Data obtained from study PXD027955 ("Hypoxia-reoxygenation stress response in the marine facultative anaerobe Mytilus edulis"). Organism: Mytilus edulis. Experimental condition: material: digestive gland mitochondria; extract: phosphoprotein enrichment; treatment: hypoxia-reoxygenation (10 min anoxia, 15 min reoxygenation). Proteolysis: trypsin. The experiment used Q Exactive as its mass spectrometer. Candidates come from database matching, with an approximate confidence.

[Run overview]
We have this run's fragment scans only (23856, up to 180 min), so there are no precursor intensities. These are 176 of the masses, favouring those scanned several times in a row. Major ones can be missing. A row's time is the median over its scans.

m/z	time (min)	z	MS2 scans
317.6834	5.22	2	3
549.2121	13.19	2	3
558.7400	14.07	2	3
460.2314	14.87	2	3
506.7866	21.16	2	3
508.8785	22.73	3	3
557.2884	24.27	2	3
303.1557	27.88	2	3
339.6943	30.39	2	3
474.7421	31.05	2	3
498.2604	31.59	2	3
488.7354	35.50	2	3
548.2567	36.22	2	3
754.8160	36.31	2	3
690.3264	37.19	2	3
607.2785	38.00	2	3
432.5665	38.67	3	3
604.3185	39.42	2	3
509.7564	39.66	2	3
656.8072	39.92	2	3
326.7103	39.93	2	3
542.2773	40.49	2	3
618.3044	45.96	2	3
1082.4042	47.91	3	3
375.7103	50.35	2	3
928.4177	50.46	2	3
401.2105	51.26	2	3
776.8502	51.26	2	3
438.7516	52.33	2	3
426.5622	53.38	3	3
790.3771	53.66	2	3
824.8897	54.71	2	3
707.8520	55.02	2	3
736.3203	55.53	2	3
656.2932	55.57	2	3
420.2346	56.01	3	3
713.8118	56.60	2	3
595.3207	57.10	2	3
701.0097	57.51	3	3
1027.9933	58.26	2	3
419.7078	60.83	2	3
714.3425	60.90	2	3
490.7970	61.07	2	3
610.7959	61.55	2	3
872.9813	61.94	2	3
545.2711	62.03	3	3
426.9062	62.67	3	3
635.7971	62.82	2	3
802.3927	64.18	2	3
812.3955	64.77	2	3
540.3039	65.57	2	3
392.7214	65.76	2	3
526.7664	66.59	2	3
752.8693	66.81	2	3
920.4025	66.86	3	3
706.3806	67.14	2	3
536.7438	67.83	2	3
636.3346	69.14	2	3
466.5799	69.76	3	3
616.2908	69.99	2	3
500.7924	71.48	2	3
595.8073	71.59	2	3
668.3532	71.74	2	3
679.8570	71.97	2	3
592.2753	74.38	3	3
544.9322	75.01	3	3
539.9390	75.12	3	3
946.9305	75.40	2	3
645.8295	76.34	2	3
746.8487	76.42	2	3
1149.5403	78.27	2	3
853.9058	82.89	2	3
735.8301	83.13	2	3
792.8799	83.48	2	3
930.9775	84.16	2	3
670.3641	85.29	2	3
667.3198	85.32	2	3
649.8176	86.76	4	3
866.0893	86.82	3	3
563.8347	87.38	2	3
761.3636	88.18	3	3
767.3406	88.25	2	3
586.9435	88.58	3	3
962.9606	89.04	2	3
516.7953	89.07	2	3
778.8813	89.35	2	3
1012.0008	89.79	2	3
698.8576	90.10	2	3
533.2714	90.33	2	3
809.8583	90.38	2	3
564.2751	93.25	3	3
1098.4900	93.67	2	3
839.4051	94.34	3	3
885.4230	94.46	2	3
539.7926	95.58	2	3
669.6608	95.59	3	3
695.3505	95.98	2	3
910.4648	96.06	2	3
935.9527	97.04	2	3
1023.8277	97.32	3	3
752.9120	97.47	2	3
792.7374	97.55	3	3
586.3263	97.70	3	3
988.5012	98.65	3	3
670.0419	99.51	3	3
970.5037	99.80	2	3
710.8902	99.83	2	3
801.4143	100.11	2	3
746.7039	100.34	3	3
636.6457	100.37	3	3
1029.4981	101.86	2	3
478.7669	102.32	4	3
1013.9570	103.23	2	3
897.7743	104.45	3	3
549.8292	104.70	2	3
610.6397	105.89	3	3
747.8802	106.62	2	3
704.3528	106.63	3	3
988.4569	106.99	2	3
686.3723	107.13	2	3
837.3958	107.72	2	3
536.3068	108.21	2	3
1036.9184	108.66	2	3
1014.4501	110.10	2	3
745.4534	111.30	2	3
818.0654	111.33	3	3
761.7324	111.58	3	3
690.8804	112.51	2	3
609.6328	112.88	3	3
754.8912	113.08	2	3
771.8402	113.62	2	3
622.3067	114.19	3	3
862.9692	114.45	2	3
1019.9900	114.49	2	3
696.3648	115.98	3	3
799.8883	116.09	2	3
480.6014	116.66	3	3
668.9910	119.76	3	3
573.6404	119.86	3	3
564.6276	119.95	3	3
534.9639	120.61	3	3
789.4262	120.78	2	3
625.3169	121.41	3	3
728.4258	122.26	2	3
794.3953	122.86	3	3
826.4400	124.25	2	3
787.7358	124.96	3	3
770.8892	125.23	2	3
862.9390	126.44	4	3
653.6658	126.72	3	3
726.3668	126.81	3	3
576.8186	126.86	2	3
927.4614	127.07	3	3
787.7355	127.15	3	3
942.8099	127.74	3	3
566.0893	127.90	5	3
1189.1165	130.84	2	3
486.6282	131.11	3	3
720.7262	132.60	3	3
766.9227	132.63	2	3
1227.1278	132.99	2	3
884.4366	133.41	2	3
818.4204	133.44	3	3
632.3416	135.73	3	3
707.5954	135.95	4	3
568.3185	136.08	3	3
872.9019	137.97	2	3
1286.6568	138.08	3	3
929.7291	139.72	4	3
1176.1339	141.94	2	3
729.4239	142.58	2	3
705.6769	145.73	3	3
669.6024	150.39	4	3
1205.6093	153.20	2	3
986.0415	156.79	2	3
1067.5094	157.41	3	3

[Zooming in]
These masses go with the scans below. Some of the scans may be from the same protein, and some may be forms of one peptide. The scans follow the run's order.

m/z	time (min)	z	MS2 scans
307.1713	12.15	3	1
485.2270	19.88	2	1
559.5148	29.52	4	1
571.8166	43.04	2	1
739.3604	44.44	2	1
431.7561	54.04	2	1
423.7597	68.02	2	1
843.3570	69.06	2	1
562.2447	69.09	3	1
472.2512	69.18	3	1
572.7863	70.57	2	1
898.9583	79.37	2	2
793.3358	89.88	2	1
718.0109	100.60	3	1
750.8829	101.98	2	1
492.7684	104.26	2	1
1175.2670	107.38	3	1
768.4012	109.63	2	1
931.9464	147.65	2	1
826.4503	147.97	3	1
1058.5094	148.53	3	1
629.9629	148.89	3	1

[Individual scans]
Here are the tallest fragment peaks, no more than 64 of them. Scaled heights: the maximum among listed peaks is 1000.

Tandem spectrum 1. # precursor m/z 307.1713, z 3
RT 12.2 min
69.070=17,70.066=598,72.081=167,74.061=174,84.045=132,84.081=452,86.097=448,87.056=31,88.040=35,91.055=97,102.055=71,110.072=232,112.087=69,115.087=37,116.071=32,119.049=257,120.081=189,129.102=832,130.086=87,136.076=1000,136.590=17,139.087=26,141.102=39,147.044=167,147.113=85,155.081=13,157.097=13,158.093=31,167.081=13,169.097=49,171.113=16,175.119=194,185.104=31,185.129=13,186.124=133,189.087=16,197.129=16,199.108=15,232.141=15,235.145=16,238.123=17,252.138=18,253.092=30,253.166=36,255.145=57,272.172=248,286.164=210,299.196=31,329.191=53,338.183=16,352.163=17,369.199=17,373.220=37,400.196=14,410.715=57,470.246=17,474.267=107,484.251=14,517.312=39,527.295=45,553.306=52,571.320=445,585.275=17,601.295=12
Shortlist:
- YGKPTTPR, probability 0.99
Source protein: Calponin (MEDL_50332, A0A8S3TXL1)
Fragment matches:
mz,ion
175.119,y(1)+
272.172,y(2)+
136.590,y(2)++
373.220,y(3)+
474.267,y(4)+
571.320,y(5)+
286.164,y(5)++
158.093,y(1)-NH3+
255.145,y(2)-NH3+
553.306,y(5)-H2O+
171.113,internal PT-CO
186.124,internal GK
199.108,internal PT
70.066,imm(P)
74.061,imm(T)
84.081,imm(K-NH3)
112.087,imm(R-NH3)
136.076,imm(Y)

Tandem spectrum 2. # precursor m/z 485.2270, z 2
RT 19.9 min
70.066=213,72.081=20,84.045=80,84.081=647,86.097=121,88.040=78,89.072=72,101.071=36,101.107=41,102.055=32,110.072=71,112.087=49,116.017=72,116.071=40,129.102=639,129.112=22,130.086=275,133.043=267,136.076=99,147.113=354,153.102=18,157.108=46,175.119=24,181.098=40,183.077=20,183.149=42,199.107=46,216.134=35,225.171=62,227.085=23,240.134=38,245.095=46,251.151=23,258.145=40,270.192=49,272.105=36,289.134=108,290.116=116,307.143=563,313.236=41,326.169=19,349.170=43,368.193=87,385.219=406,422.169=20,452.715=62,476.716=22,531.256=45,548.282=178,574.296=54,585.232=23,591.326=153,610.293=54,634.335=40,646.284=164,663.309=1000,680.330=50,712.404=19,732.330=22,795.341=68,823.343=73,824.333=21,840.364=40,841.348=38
Shortlist:
- RLDYDC(cam)K, probability 0.99
Source protein: SH3GL (MEDL_37061, A0A8S3STT7)
Fragment matches:
mz,ion
147.113,y(1)+
307.143,y(2)+
422.169,y(3)+
585.232,y(4)+
270.192,b(2)+
385.219,b(3)+
548.282,b(4)+
663.309,b(5)+
823.343,b(6)+
129.102,y(1)-H2O+
130.086,y(1)-NH3+
289.134,y(2)-H2O+
290.116,y(2)-NH3+
368.193,b(3)-NH3+
531.256,b(4)-NH3+
646.284,b(5)-NH3+
129.112,a(1)+
795.341,a(6)+
476.716,precursor-NH3++
84.081,imm(K-NH3)
86.097,imm(L/I)
88.040,imm(D)
101.107,imm(K)
112.087,imm(R-NH3)
133.043,imm(C(cam))
136.076,imm(Y)

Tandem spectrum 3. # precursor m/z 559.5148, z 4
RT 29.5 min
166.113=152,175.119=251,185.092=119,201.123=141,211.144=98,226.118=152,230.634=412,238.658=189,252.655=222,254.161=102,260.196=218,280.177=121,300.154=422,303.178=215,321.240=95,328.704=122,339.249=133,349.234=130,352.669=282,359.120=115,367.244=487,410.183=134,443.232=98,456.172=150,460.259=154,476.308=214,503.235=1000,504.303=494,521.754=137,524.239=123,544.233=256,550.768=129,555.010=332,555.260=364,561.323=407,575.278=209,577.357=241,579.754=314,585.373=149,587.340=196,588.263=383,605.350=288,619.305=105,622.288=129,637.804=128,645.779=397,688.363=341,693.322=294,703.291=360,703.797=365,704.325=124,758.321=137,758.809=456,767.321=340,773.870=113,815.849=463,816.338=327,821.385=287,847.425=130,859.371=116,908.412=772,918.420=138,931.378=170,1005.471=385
Shortlist:
- RPIHTPQDDQVEDEDERR, probability 0.99
Source protein: APMAP (MEDL_41583, A0A8S3T417)
Fragment matches:
mz,ion
175.119,y(1)+
166.113,y(2)++
460.259,y(3)+
230.634,y(3)++
704.325,y(5)+
352.669,y(5)++
410.183,y(6)++
524.239,y(8)++
588.263,y(9)++
645.779,y(10)++
703.291,y(11)++
767.321,y(12)++
815.849,y(13)++
544.233,y(13)+++
254.161,b(2)+
367.244,b(3)+
504.303,b(4)+
252.655,b(4)++
605.350,b(5)+
303.178,b(5)++
443.232,y(3)-NH3+
931.378,y(7)-NH3+
579.754,y(9)-NH3++
758.321,y(12)-H2O++
758.809,y(12)-NH3++
349.234,b(3)-H2O+
587.340,b(5)-H2O+
521.754,b(9)-H2O++
339.249,a(3)+
476.308,a(4)+
577.357,a(5)+
555.010,precursor-H2O++++
555.260,precursor-NH3++++
211.144,internal PI
226.118,internal PQ
359.120,internal QDD
456.172,internal PQDD
703.797,y(11)++ isotope

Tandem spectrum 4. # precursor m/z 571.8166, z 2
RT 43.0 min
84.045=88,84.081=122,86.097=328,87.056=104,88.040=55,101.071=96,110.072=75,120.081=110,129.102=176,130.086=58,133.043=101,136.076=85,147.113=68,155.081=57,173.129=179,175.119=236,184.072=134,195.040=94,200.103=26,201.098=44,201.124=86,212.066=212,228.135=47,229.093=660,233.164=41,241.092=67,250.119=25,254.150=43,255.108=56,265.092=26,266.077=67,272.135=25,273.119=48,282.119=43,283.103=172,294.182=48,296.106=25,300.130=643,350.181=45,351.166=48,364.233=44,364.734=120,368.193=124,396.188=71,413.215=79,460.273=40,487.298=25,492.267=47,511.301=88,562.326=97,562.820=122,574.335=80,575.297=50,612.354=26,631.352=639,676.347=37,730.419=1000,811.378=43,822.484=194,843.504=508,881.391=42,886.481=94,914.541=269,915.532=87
Shortlist:
- NNAIVGSQIAR, probability 0.99
Source protein: K16330 (MEDL_6946, A0A8S3QAM9)
Fragment matches:
mz,ion
175.119,y(1)+
487.298,y(4)+
574.335,y(5)+
631.352,y(6)+
730.419,y(7)+
843.504,y(8)+
914.541,y(9)+
229.093,b(2)+
300.130,b(3)+
413.215,b(4)+
212.066,b(2)-NH3+
282.119,b(3)-H2O+
283.103,b(3)-NH3+
396.188,b(4)-NH3+
87.056,a(1)+
201.098,a(2)+
272.135,a(3)+
255.108,internal GSQ-H2O
273.119,internal GSQ
84.045,imm(Q-NH3)
86.097,imm(L/I)
101.071,imm(Q)

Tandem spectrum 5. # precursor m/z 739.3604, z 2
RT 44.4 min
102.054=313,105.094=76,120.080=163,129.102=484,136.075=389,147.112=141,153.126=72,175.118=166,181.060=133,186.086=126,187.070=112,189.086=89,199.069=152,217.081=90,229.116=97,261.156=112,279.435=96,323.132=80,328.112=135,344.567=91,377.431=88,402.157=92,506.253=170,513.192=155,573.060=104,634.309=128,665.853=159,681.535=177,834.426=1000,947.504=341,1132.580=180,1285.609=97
Shortlist:
- ESEGQISLQSGTNK, probability 0.99
Source protein: Calponin (MEDL_50332, A0A8S3TXL1)
Fragment matches:
mz,ion
147.112,y(1)+
261.156,y(2)+
506.253,y(5)+
634.309,y(6)+
834.426,y(8)+
947.504,y(9)+
1132.580,y(11)+
217.081,b(2)+
129.102,y(1)-H2O+
199.069,b(2)-H2O+
328.112,b(3)-H2O+
513.192,b(5)-H2O+
102.054,a(1)+
189.086,a(2)+
186.086,internal GQ
187.070,internal EG
402.157,internal SEGQ

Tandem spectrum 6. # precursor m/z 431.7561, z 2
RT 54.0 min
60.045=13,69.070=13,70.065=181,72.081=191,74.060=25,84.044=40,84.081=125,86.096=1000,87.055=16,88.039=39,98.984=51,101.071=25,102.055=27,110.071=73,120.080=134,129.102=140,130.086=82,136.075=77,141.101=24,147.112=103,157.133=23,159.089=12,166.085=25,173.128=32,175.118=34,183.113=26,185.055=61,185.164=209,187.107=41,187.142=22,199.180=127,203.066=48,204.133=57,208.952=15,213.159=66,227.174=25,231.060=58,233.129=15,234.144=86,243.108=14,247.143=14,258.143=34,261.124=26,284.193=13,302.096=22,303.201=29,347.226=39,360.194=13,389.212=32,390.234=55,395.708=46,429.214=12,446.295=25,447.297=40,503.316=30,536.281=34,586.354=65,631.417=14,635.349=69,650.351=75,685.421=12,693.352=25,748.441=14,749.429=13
Shortlist:
- LVM(ox)LSVGK, probability 0.99
Source protein: SLC25A2_15 (MEDL_43792, A0A8S3TBP2)
Fragment matches:
mz,ion
147.112,y(1)+
204.133,y(2)+
303.201,y(3)+
390.234,y(4)+
503.316,y(5)+
650.351,y(6)+
213.159,b(2)+
360.194,b(3)+
129.102,y(1)-H2O+
130.086,y(1)-NH3+
187.107,y(2)-NH3+
586.354,y(6)-CH4SO+
685.421,y(7)-CH4SO+
185.164,a(2)+
233.129,internal M(ox)L-CO
261.124,internal M(ox)L
60.045,imm(S)
72.081,imm(V)
84.081,imm(K-NH3)
86.096,imm(L/I)

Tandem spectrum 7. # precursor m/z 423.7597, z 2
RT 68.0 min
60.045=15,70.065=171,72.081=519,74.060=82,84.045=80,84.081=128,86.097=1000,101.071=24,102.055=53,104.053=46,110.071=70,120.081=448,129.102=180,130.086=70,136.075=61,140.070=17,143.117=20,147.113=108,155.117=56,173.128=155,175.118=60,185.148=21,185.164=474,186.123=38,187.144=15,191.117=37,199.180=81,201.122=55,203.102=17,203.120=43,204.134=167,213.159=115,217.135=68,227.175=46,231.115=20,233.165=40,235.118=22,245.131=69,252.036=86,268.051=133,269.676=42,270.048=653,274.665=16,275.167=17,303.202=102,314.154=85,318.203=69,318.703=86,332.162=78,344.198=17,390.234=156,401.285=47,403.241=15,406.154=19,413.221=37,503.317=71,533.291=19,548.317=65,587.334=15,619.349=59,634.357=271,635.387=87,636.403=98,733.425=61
Against scan 6, the neutral mass is about 15.99 Da lighter. The peaks in common include that scan's b(2)+, y(1)+, y(2)+, y(3)+, y(4)+ and y(5)+. Moved by the same mass: scan 6's b(3)+ to 344.198, y(6)+ to 634.357.
Shortlist:
- LVMLSVGK, probability 0.99
Source protein: SLC25A2_15 (MEDL_43792, A0A8S3TBP2)
Fragment matches:
mz,ion
147.113,y(1)+
204.134,y(2)+
303.202,y(3)+
390.234,y(4)+
503.317,y(5)+
634.357,y(6)+
733.425,y(7)+
213.159,b(2)+
344.198,b(3)+
129.102,y(1)-H2O+
130.086,y(1)-NH3+
186.123,y(2)-H2O+
185.164,a(2)+
173.128,internal LS-CO
201.122,internal LS
203.120,internal VM-CO
217.135,internal ML-CO
231.115,internal VM
245.131,internal ML
314.154,internal MLS-H2O
332.162,internal MLS
60.045,imm(S)
72.081,imm(V)
84.081,imm(K-NH3)
86.097,imm(L/I)
104.053,imm(M)

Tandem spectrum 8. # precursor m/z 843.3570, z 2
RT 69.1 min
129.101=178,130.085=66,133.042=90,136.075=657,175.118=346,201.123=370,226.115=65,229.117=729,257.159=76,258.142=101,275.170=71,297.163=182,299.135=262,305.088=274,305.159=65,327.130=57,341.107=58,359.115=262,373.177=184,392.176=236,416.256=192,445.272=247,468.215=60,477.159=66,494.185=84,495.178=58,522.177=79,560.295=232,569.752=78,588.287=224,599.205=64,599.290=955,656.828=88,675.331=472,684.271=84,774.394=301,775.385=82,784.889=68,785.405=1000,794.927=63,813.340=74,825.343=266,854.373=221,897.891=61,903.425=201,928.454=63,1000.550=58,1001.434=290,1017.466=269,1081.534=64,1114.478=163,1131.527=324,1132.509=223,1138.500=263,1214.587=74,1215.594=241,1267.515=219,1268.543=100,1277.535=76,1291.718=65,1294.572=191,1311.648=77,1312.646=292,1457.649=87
Shortlist:
- SGC(cam)IEHFC(cam)YDIQR as its M+1 isotope, probability 0.90
Source protein: protein-glutamine gamma-glutamyltransferase (MEDL_66631, A0A8S3VN96)
Fragment matches:
mz,ion
175.118,y(1)+
416.256,y(3)+
854.373,y(6)+
1001.434,y(7)+
1138.500,y(8)+
569.752,y(8)++
305.088,b(3)+
684.271,b(6)+
133.042,imm(C(cam))
136.075,imm(Y)

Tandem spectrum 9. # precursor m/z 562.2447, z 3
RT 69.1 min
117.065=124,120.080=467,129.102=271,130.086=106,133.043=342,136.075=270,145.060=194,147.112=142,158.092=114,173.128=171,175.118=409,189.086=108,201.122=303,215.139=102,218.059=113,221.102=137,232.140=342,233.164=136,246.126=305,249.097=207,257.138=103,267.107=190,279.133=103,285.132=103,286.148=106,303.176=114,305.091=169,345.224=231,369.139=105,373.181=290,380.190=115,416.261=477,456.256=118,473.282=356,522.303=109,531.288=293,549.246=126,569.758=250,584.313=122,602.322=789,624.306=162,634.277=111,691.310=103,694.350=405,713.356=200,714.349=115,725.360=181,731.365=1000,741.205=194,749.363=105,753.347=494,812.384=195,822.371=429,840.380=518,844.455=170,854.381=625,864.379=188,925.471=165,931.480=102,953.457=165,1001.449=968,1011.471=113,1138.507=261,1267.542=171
Shortlist:
- SGC(cam)IEHFC(cam)YDIQR, probability 0.99
Source protein: protein-glutamine gamma-glutamyltransferase (MEDL_66631, A0A8S3VN96)
Fragment matches:
mz,ion
175.118,y(1)+
303.176,y(2)+
416.261,y(3)+
531.288,y(4)+
694.350,y(5)+
854.381,y(6)+
1001.449,y(7)+
1138.507,y(8)+
569.758,y(8)++
1267.542,y(9)+
634.277,y(9)++
145.060,b(2)+
305.091,b(3)+
158.092,y(1)-NH3+
286.148,y(2)-NH3+
257.138,y(4)-H2O++
117.065,a(2)+
380.190,internal IEH
120.080,imm(F)
133.043,imm(C(cam))
136.075,imm(Y)
Apparently also in the isolation window: DTRPPGESLEEQIGR [z=3] - y(2)+ 232.140, y(3)+ 345.224, b(3)+ 373.181, y(4)+ 473.282, y(5)+ 602.322, b(6)+ 624.306, y(6)+ 731.365, b(7)+ 753.347, b(8)+ 840.380, y(7)+ 844.455, y(8)+ 931.480

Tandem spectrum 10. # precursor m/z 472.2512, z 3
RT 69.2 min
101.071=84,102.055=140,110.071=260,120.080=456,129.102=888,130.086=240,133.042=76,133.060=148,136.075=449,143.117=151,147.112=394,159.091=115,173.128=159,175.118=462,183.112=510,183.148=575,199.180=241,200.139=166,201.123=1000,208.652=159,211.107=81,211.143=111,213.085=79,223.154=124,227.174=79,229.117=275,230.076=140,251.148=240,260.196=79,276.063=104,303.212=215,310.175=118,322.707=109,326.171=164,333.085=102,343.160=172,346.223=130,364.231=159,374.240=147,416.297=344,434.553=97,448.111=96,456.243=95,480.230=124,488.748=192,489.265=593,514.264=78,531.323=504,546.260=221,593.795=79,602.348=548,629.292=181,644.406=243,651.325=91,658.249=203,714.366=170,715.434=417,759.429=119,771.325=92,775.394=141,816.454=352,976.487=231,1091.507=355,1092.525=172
Shortlist:
- IPIDC(cam)GDIDIKR, probability 0.99
Source protein: Fibrinogen C-terminal domain-containing protein (MEDL_52895, A0A8S3UEG2)
Fragment matches:
mz,ion
175.118,y(1)+
303.212,y(2)+
416.297,y(3)+
208.652,y(3)++
531.323,y(4)+
644.406,y(5)+
322.707,y(5)++
759.429,y(6)+
816.454,y(7)+
976.487,y(8)+
488.748,y(8)++
1091.507,y(9)+
546.260,y(9)++
651.325,y(11)++
434.553,y(11)+++
211.143,b(2)+
771.325,b(7)+
200.139,y(3)-NH3++
480.230,y(8)-NH3++
593.795,y(10)-H2O++
183.148,a(2)+
326.171,internal PID
333.085,internal DC(cam)G
448.111,internal DC(cam)GD
658.249,internal PIDC(cam)GD
133.042,imm(C(cam))

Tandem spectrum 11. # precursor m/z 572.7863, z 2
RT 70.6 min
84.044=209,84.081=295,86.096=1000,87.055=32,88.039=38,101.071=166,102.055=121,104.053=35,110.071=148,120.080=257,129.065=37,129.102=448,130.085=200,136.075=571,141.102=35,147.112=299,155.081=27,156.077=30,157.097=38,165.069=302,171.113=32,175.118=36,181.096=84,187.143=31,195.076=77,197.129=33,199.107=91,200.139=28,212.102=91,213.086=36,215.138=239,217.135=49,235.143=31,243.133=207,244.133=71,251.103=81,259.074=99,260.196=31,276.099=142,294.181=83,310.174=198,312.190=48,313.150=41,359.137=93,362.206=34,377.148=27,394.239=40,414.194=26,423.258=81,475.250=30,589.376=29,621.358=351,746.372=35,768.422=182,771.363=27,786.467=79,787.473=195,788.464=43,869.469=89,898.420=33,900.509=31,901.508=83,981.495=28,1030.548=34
Shortlist:
- M(ox)QTFPTLYK, probability 0.99
Source protein: SLC25A2_15 (MEDL_43792, A0A8S3TBP2)
Fragment matches:
mz,ion
147.112,y(1)+
310.174,y(2)+
423.258,y(3)+
621.358,y(5)+
768.422,y(6)+
869.469,y(7)+
276.099,b(2)+
377.148,b(3)+
129.102,y(1)-H2O+
130.085,y(1)-NH3+
212.102,b(2)-CH4SO+
259.074,b(2)-NH3+
313.150,b(3)-CH4SO+
359.137,b(3)-H2O+
171.113,internal PT-CO
181.096,internal PT-H2O
187.143,internal TL-CO
197.129,internal TL-H2O
199.107,internal PT
215.138,internal TL
294.181,internal PTL-H2O
312.190,internal PTL
475.250,internal PTLY
84.044,imm(Q-NH3)
84.081,imm(K-NH3)
86.096,imm(L/I)
101.071,imm(Q)
104.053,imm(M)
120.080,imm(F)
136.075,imm(Y)

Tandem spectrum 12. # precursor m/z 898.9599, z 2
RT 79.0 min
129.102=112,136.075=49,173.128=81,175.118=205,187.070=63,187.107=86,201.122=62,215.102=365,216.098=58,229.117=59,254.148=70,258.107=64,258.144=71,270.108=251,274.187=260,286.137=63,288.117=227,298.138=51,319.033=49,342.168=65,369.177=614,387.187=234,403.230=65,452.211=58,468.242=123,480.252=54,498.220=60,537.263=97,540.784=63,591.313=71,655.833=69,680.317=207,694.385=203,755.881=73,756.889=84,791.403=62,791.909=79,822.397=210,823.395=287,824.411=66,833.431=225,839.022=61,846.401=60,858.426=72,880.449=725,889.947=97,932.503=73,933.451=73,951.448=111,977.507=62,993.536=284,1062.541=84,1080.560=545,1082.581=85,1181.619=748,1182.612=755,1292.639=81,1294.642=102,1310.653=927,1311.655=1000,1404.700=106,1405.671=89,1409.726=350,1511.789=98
Shortlist: no confident match
Several fragments fit a peptide of similar m/z: VDATVETSLGEKYEVR [z=2] - y(1)+ 175.118, b(2)+ 215.102, y(2)+ 274.187, b(4)+ 387.187, y(3)+ 403.230, y(5)+ 694.385, y(7)+ 880.449, y(8)+ 993.536, y(10)+ 1181.619, y(11)+ 1310.653, y(12)+ 1409.726

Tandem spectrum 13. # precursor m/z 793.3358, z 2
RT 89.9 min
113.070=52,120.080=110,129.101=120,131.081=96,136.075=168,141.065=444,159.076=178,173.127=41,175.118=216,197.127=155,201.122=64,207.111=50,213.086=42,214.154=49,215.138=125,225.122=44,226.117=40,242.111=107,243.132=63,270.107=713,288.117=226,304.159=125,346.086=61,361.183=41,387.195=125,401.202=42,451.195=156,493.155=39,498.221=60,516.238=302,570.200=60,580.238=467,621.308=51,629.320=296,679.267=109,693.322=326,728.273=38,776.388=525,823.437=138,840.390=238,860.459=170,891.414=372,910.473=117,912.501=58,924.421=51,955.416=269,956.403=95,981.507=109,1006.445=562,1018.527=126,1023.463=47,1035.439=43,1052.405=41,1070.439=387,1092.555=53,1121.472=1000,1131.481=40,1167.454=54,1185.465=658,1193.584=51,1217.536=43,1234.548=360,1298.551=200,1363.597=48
Shortlist:
- GTELDDDFIEM(ox)ER, probability 0.99
Source protein: SH3GL (MEDL_37061, A0A8S3STT7)
Fragment matches:
mz,ion
175.118,y(1)+
304.159,y(2)+
451.195,y(3)+
580.238,y(4)+
693.322,y(5)+
840.390,y(6)+
955.416,y(7)+
1070.439,y(8)+
1185.465,y(9)+
1298.551,y(10)+
159.076,b(2)+
288.117,b(3)+
401.202,b(4)+
387.195,y(3)-CH4SO+
516.238,y(4)-CH4SO+
629.320,y(5)-CH4SO+
776.388,y(6)-CH4SO+
891.414,y(7)-CH4SO+
1006.445,y(8)-CH4SO+
1121.472,y(9)-CH4SO+
1167.454,y(9)-H2O+
1234.548,y(10)-CH4SO+
1363.597,y(11)-CH4SO+
141.065,b(2)-H2O+
270.107,b(3)-H2O+
498.221,b(5)-H2O+
728.273,b(7)-H2O+
131.081,a(2)+
215.138,internal EL-CO
225.122,internal EL-H2O
243.132,internal EL
346.086,internal DDD
493.155,internal DDDF
120.080,imm(F)

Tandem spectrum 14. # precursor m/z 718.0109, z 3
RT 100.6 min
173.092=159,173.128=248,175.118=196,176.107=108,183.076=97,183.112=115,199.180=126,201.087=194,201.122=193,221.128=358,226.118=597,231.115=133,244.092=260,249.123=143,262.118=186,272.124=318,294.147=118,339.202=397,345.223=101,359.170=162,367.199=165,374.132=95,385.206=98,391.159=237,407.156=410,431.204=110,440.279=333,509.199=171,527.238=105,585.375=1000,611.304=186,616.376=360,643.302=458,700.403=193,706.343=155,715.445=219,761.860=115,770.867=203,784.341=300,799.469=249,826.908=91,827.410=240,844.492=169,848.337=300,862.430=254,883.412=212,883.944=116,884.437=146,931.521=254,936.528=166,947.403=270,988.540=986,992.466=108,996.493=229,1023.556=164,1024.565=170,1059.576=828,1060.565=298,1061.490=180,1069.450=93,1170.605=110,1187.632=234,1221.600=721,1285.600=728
Shortlist:
- VTFNEYLPQLVEQC(cam)HM(ox)K, probability 0.90
Source protein: protein-glutamine gamma-glutamyltransferase (MEDL_66631, A0A8S3VN96)
Fragment matches:
mz,ion
294.147,y(2)+
431.204,y(3)+
848.337,y(6)+
947.403,y(7)+
1285.600,y(10)+
643.302,y(10)++
201.122,b(2)+
527.238,y(4)-CH4SO+
784.341,y(6)-CH4SO+
996.493,y(8)-CH4SO+
1221.600,y(10)-CH4SO+
611.304,y(10)-CH4SO++
183.112,b(2)-H2O+
173.128,a(2)+

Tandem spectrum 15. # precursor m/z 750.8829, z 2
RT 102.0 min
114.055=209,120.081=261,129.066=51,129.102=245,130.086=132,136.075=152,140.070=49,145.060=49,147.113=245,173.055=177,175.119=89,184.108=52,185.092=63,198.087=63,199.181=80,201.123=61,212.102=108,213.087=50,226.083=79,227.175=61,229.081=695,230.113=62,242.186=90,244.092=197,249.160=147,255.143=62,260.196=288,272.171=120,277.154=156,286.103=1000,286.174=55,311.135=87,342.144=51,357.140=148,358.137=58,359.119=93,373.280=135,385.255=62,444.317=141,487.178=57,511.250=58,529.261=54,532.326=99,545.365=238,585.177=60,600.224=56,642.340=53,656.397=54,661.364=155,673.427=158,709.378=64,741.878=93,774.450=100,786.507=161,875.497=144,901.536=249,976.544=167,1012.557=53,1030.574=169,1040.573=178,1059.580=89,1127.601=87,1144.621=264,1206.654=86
Shortlist:
- QTFM(ox)TTIEFLPR as its M+1 isotope, probability 0.99
Source protein: protein-glutamine gamma-glutamyltransferase (MEDL_66631, A0A8S3VN96)
Fragment matches:
mz,ion
175.119,y(1)+
272.171,y(2)+
385.255,y(3)+
532.326,y(4)+
661.364,y(5)+
774.450,y(6)+
875.497,y(7)+
976.544,y(8)+
230.113,b(2)+
255.143,y(2)-NH3+
1059.580,y(9)-CH4SO+
1206.654,y(10)-CH4SO+
212.102,b(2)-H2O+
213.087,b(2)-NH3+
120.081,imm(F)

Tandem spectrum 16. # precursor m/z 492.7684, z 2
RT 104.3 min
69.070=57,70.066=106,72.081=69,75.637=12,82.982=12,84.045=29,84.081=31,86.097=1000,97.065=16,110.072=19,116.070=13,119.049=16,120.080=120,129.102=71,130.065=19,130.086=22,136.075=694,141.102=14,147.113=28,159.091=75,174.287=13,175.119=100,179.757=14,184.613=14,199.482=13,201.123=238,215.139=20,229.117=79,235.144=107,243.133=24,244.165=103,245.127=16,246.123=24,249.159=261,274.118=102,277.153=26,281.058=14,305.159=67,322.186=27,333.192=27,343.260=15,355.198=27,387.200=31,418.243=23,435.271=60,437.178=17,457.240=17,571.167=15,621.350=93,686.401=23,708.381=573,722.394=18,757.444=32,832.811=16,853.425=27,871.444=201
Shortlist:
- IYSWLFR, probability 0.99
Source protein: Mitochondrial fission factor (MEDL_50433, A0A8S3U2X7)
Fragment matches:
mz,ion
175.119,y(1)+
322.186,y(2)+
435.271,y(3)+
621.350,y(4)+
708.381,y(5)+
871.444,y(6)+
277.153,b(2)+
305.159,y(2)-NH3+
418.243,y(3)-NH3+
853.425,y(6)-H2O+
249.159,a(2)+
246.123,internal SW-CO
274.118,internal SW
387.200,internal SWL
437.178,internal YSW
86.097,imm(L/I)
120.080,imm(F)
136.075,imm(Y)
159.091,imm(W)

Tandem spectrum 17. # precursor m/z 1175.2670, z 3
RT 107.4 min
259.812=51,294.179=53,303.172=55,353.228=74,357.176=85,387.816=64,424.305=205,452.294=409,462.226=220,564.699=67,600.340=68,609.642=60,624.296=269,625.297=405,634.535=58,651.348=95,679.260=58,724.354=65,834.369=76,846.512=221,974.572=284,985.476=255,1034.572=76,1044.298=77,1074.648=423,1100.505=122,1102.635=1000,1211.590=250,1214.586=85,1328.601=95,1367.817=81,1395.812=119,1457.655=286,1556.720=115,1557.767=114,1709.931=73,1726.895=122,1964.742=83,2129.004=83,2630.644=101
Shortlist:
- RPVVPPTVQQPPVSQDLQVEDIDFNVYNNSK as its M+1 isotope, probability 0.45
- RPVVPPTVQQPPVSQ(deam)DLQVEDIDFNVYNNSK, probability 0.40
- something unlisted, probability 0.15
Either deamidation, or the instrument picked a heavier isotope.
Source protein: protein-glutamine gamma-glutamyltransferase (MEDL_66631, A0A8S3VN96)
Fragment matches, taking the likeliest candidate:
mz,ion
462.226,y(4)+
625.297,y(5)+
724.354,y(6)+
985.476,y(8)+
1100.505,y(9)+
1328.601,y(11)+
1457.655,y(12)+
1556.720,y(13)+
353.228,b(3)+
452.294,b(4)+
846.512,b(8)+
974.572,b(9)+
1102.635,b(10)+
600.340,b(11)++
1395.812,b(13)+
834.369,y(14)-NH3++
424.305,a(4)+
1367.817,a(13)+
294.179,internal VPP
357.176,internal QDL
624.296,internal PPVSQD
651.348,internal PPTVQQ

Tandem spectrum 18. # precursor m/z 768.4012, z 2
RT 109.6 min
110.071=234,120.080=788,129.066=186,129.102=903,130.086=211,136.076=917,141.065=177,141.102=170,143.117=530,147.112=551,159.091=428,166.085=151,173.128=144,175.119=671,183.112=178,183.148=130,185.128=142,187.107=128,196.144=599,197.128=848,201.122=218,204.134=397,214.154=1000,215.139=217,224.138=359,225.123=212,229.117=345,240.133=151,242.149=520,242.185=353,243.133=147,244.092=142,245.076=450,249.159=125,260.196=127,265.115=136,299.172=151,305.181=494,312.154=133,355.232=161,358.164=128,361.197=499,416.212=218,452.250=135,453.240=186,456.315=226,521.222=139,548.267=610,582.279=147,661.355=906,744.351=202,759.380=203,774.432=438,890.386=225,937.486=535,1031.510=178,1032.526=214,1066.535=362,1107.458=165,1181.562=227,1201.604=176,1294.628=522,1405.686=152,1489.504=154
Shortlist:
- QLLDEYILNETGK, probability 0.99
Source protein: protein-glutamine gamma-glutamyltransferase (MEDL_66631, A0A8S3VN96)
Fragment matches:
mz,ion
147.112,y(1)+
204.134,y(2)+
305.181,y(3)+
548.267,y(5)+
661.355,y(6)+
774.432,y(7)+
937.486,y(8)+
1066.535,y(9)+
1181.562,y(10)+
242.149,b(2)+
355.232,b(3)+
129.102,y(1)-H2O+
130.086,y(1)-NH3+
187.107,y(2)-NH3+
416.212,y(4)-H2O+
224.138,b(2)-H2O+
225.123,b(2)-NH3+
452.250,b(4)-H2O+
582.279,b(5)-NH3+
744.351,b(6)-H2O+
214.154,a(2)+
201.122,internal LD-CO
229.117,internal LD
244.092,internal NE
245.076,internal DE
521.222,internal LDEY
136.076,imm(Y)

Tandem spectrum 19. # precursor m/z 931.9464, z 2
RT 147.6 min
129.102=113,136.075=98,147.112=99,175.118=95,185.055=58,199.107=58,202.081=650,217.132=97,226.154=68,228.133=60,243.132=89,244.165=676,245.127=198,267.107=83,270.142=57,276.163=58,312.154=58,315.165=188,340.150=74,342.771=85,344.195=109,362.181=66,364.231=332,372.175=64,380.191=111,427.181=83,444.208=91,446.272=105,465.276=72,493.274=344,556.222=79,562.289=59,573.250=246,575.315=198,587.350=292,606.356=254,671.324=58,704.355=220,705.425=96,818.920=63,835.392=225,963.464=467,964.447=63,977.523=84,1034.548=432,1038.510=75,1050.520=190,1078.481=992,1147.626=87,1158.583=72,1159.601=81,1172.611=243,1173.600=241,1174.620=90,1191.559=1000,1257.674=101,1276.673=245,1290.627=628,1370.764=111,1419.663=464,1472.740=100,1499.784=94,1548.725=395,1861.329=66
Shortlist:
- SNIEEVIDQMEEAVTR, probability 0.99
Source protein: E1.1.1.30 (MEDL_26568, A0A8S3RSU7)
Fragment matches:
mz,ion
175.118,y(1)+
276.163,y(2)+
446.272,y(4)+
575.315,y(5)+
704.355,y(6)+
835.392,y(7)+
963.464,y(8)+
1078.481,y(9)+
1191.559,y(10)+
1290.627,y(11)+
1419.663,y(12)+
1548.725,y(13)+
202.081,b(2)+
315.165,b(3)+
444.208,b(4)+
573.250,b(5)+
185.055,b(2)-NH3+
427.181,b(4)-NH3+
556.222,b(5)-NH3+
228.133,internal NI
243.132,internal IE
372.175,internal IEE

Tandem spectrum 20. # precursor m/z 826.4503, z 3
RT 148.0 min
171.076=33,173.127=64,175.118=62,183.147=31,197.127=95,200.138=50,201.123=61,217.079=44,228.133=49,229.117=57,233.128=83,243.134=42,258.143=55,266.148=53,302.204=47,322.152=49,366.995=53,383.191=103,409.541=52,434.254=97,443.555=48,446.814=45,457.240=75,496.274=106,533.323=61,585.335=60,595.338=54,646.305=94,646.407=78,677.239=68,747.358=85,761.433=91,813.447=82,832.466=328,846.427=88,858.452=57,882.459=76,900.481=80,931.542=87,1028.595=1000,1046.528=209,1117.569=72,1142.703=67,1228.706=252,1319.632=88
Shortlist:
- DIKPYPVSWYSLPVADLVSSLK, probability 0.99
Source protein: Uncharacterized protein (MEDL_42740, A0A8S3T8H3)
Fragment matches:
mz,ion
434.254,y(4)+
533.323,y(5)+
646.407,y(6)+
761.433,y(7)+
832.466,y(8)+
931.542,y(9)+
1028.595,y(10)+
1228.706,y(12)+
229.117,b(2)+
813.447,b(7)+
900.481,b(8)+
882.459,b(8)-H2O+
1319.632,b(11)-NH3+
201.123,a(2)+
197.127,internal PV
383.191,internal PVAD
457.240,internal PYPV
496.274,internal PVADL
595.338,internal PVADLV

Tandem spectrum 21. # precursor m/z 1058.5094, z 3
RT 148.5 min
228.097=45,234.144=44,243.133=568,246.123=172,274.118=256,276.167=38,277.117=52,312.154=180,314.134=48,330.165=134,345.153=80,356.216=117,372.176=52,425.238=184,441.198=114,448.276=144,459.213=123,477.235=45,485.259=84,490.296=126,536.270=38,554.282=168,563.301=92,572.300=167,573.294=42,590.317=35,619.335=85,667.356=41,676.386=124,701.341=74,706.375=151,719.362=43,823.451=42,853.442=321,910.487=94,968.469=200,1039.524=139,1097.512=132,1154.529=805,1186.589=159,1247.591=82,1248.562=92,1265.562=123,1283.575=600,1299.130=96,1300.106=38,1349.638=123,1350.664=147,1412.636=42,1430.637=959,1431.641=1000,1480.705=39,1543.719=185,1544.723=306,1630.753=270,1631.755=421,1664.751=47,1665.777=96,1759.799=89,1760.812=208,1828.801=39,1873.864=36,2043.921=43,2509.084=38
Shortlist:
- SWAETPSEIKDVYGEEYFESFLDTISK as its M+3 isotope, probability 0.90
Source protein: E1.1.1.30 (MEDL_26568, A0A8S3RSU7)
Fragment matches:
mz,ion
234.144,y(2)+
448.276,y(4)+
563.301,y(5)+
676.386,y(6)+
823.451,y(7)+
910.487,y(8)+
1039.524,y(9)+
1186.589,y(10)+
1349.638,y(11)+
1664.751,y(14)+
274.118,b(2)+
345.153,b(3)+
1412.636,b(24)++
246.123,a(2)+

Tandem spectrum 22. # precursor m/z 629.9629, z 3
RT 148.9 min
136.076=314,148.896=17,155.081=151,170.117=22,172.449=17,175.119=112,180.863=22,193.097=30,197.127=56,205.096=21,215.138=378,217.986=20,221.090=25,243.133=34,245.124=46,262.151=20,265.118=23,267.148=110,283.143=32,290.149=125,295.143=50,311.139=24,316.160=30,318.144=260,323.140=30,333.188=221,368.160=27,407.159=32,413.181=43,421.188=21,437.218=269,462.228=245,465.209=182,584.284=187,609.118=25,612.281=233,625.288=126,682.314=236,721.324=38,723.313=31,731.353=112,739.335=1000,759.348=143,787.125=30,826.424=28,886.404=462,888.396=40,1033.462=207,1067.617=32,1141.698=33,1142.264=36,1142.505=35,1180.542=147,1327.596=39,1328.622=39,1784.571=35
Shortlist:
- EIPGYFFFFGGYEASR as its M+1 isotope, probability 0.99
Source protein: SLC25A2_15 (MEDL_43792, A0A8S3TBP2)
Fragment matches:
mz,ion
175.119,y(1)+
262.151,y(2)+
333.188,y(3)+
462.228,y(4)+
625.288,y(5)+
682.314,y(6)+
739.335,y(7)+
886.404,y(8)+
1033.462,y(9)+
1180.542,y(10)+
1327.596,y(11)+
243.133,b(2)+
245.124,y(2)-NH3+
316.160,y(3)-NH3+
721.324,y(7)-H2O+
215.138,a(2)+
155.081,internal PG
193.097,internal GY-CO
205.096,internal FG
221.090,internal GY
267.148,internal FF-CO
283.143,internal YF-CO
295.143,internal FF
311.139,internal YF
318.144,internal PGY
368.160,internal GYF
465.209,internal PGYF
612.281,internal PGYFF
759.348,internal PGYFFF
136.076,imm(Y)

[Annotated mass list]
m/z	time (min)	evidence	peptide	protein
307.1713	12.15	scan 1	YGKPTTPR	Calponin (A0A8S3TXL1)
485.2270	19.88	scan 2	RLDYDC(cam)K	SH3GL (A0A8S3STT7)
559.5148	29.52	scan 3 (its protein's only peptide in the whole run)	RPIHTPQDDQVEDEDERR	APMAP (A0A8S3T417) (rests on one peptide)
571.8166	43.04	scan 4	NNAIVGSQIAR	K16330 (A0A8S3QAM9)
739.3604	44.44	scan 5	ESEGQISLQSGTNK	Calponin (A0A8S3TXL1)
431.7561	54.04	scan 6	LVM(ox)LSVGK	SLC25A2_15 (A0A8S3TBP2)
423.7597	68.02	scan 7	LVMLSVGK	SLC25A2_15 (A0A8S3TBP2)
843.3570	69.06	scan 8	SGC(cam)IEHFC(cam)YDIQR as its M+1 isotope	protein-glutamine gamma-glutamyltransferase (A0A8S3VN96)
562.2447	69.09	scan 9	SGC(cam)IEHFC(cam)YDIQR	protein-glutamine gamma-glutamyltransferase (A0A8S3VN96)
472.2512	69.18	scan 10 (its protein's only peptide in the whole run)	IPIDC(cam)GDIDIKR	Fibrinogen C-terminal domain-containing protein (A0A8S3UEG2) (rests on one peptide)
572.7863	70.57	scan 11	M(ox)QTFPTLYK	SLC25A2_15 (A0A8S3TBP2)
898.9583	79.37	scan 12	no label	-
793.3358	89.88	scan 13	GTELDDDFIEM(ox)ER	SH3GL (A0A8S3STT7)
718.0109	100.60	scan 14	VTFNEYLPQLVEQC(cam)HM(ox)K	protein-glutamine gamma-glutamyltransferase (A0A8S3VN96)
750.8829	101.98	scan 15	QTFM(ox)TTIEFLPR as its M+1 isotope	protein-glutamine gamma-glutamyltransferase (A0A8S3VN96)
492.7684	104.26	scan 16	IYSWLFR	Mitochondrial fission factor (A0A8S3U2X7)
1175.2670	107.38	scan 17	RPVVPPTVQQPPVSQDLQVEDIDFNVYNNSK as its M+1 isotope (uncertain)	protein-glutamine gamma-glutamyltransferase (A0A8S3VN96)
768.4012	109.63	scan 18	QLLDEYILNETGK	protein-glutamine gamma-glutamyltransferase (A0A8S3VN96)
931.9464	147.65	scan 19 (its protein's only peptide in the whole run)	SNIEEVIDQMEEAVTR	E1.1.1.30 (A0A8S3RSU7) (rests on one peptide)
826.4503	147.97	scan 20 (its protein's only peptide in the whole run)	DIKPYPVSWYSLPVADLVSSLK	Uncharacterized protein (A0A8S3T8H3) (rests on one peptide)
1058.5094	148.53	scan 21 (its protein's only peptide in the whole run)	SWAETPSEIKDVYGEEYFESFLDTISK as its M+3 isotope	E1.1.1.30 (A0A8S3RSU7) (rests on one peptide)
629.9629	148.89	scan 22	EIPGYFFFFGGYEASR as its M+1 isotope	SLC25A2_15 (A0A8S3TBP2)

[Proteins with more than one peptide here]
- Scans 1 and 5: 2 peptides of Calponin (MEDL_50332, A0A8S3TXL1). These scans cover residues 20-33 and 145-152 of its 165 residues.
- Scans 2 and 13: 2 peptides of SH3GL (MEDL_37061, A0A8S3STT7). These scans cover residues 26-38 and 165-171 of its 371 residues.
- Scans 6, 7, 11 and 22: 3 peptides of SLC25A2_15 (MEDL_43792, A0A8S3TBP2). These scans cover residues 66-74, 120-127 and 213-228 of its 337 residues.
- Scans 8, 9, 14, 15, 17 and 18: 5 peptides of protein-glutamine gamma-glutamyltransferase (MEDL_66631, A0A8S3VN96). These scans cover residues 117-147, 260-272, 534-546, 660-676 and 758-769 of its 798 residues.
- Scans 19 and 21: 2 peptides of E1.1.1.30 (MEDL_26568, A0A8S3RSU7). These scans cover residues 248-274 and 281-296 of its 343 residues.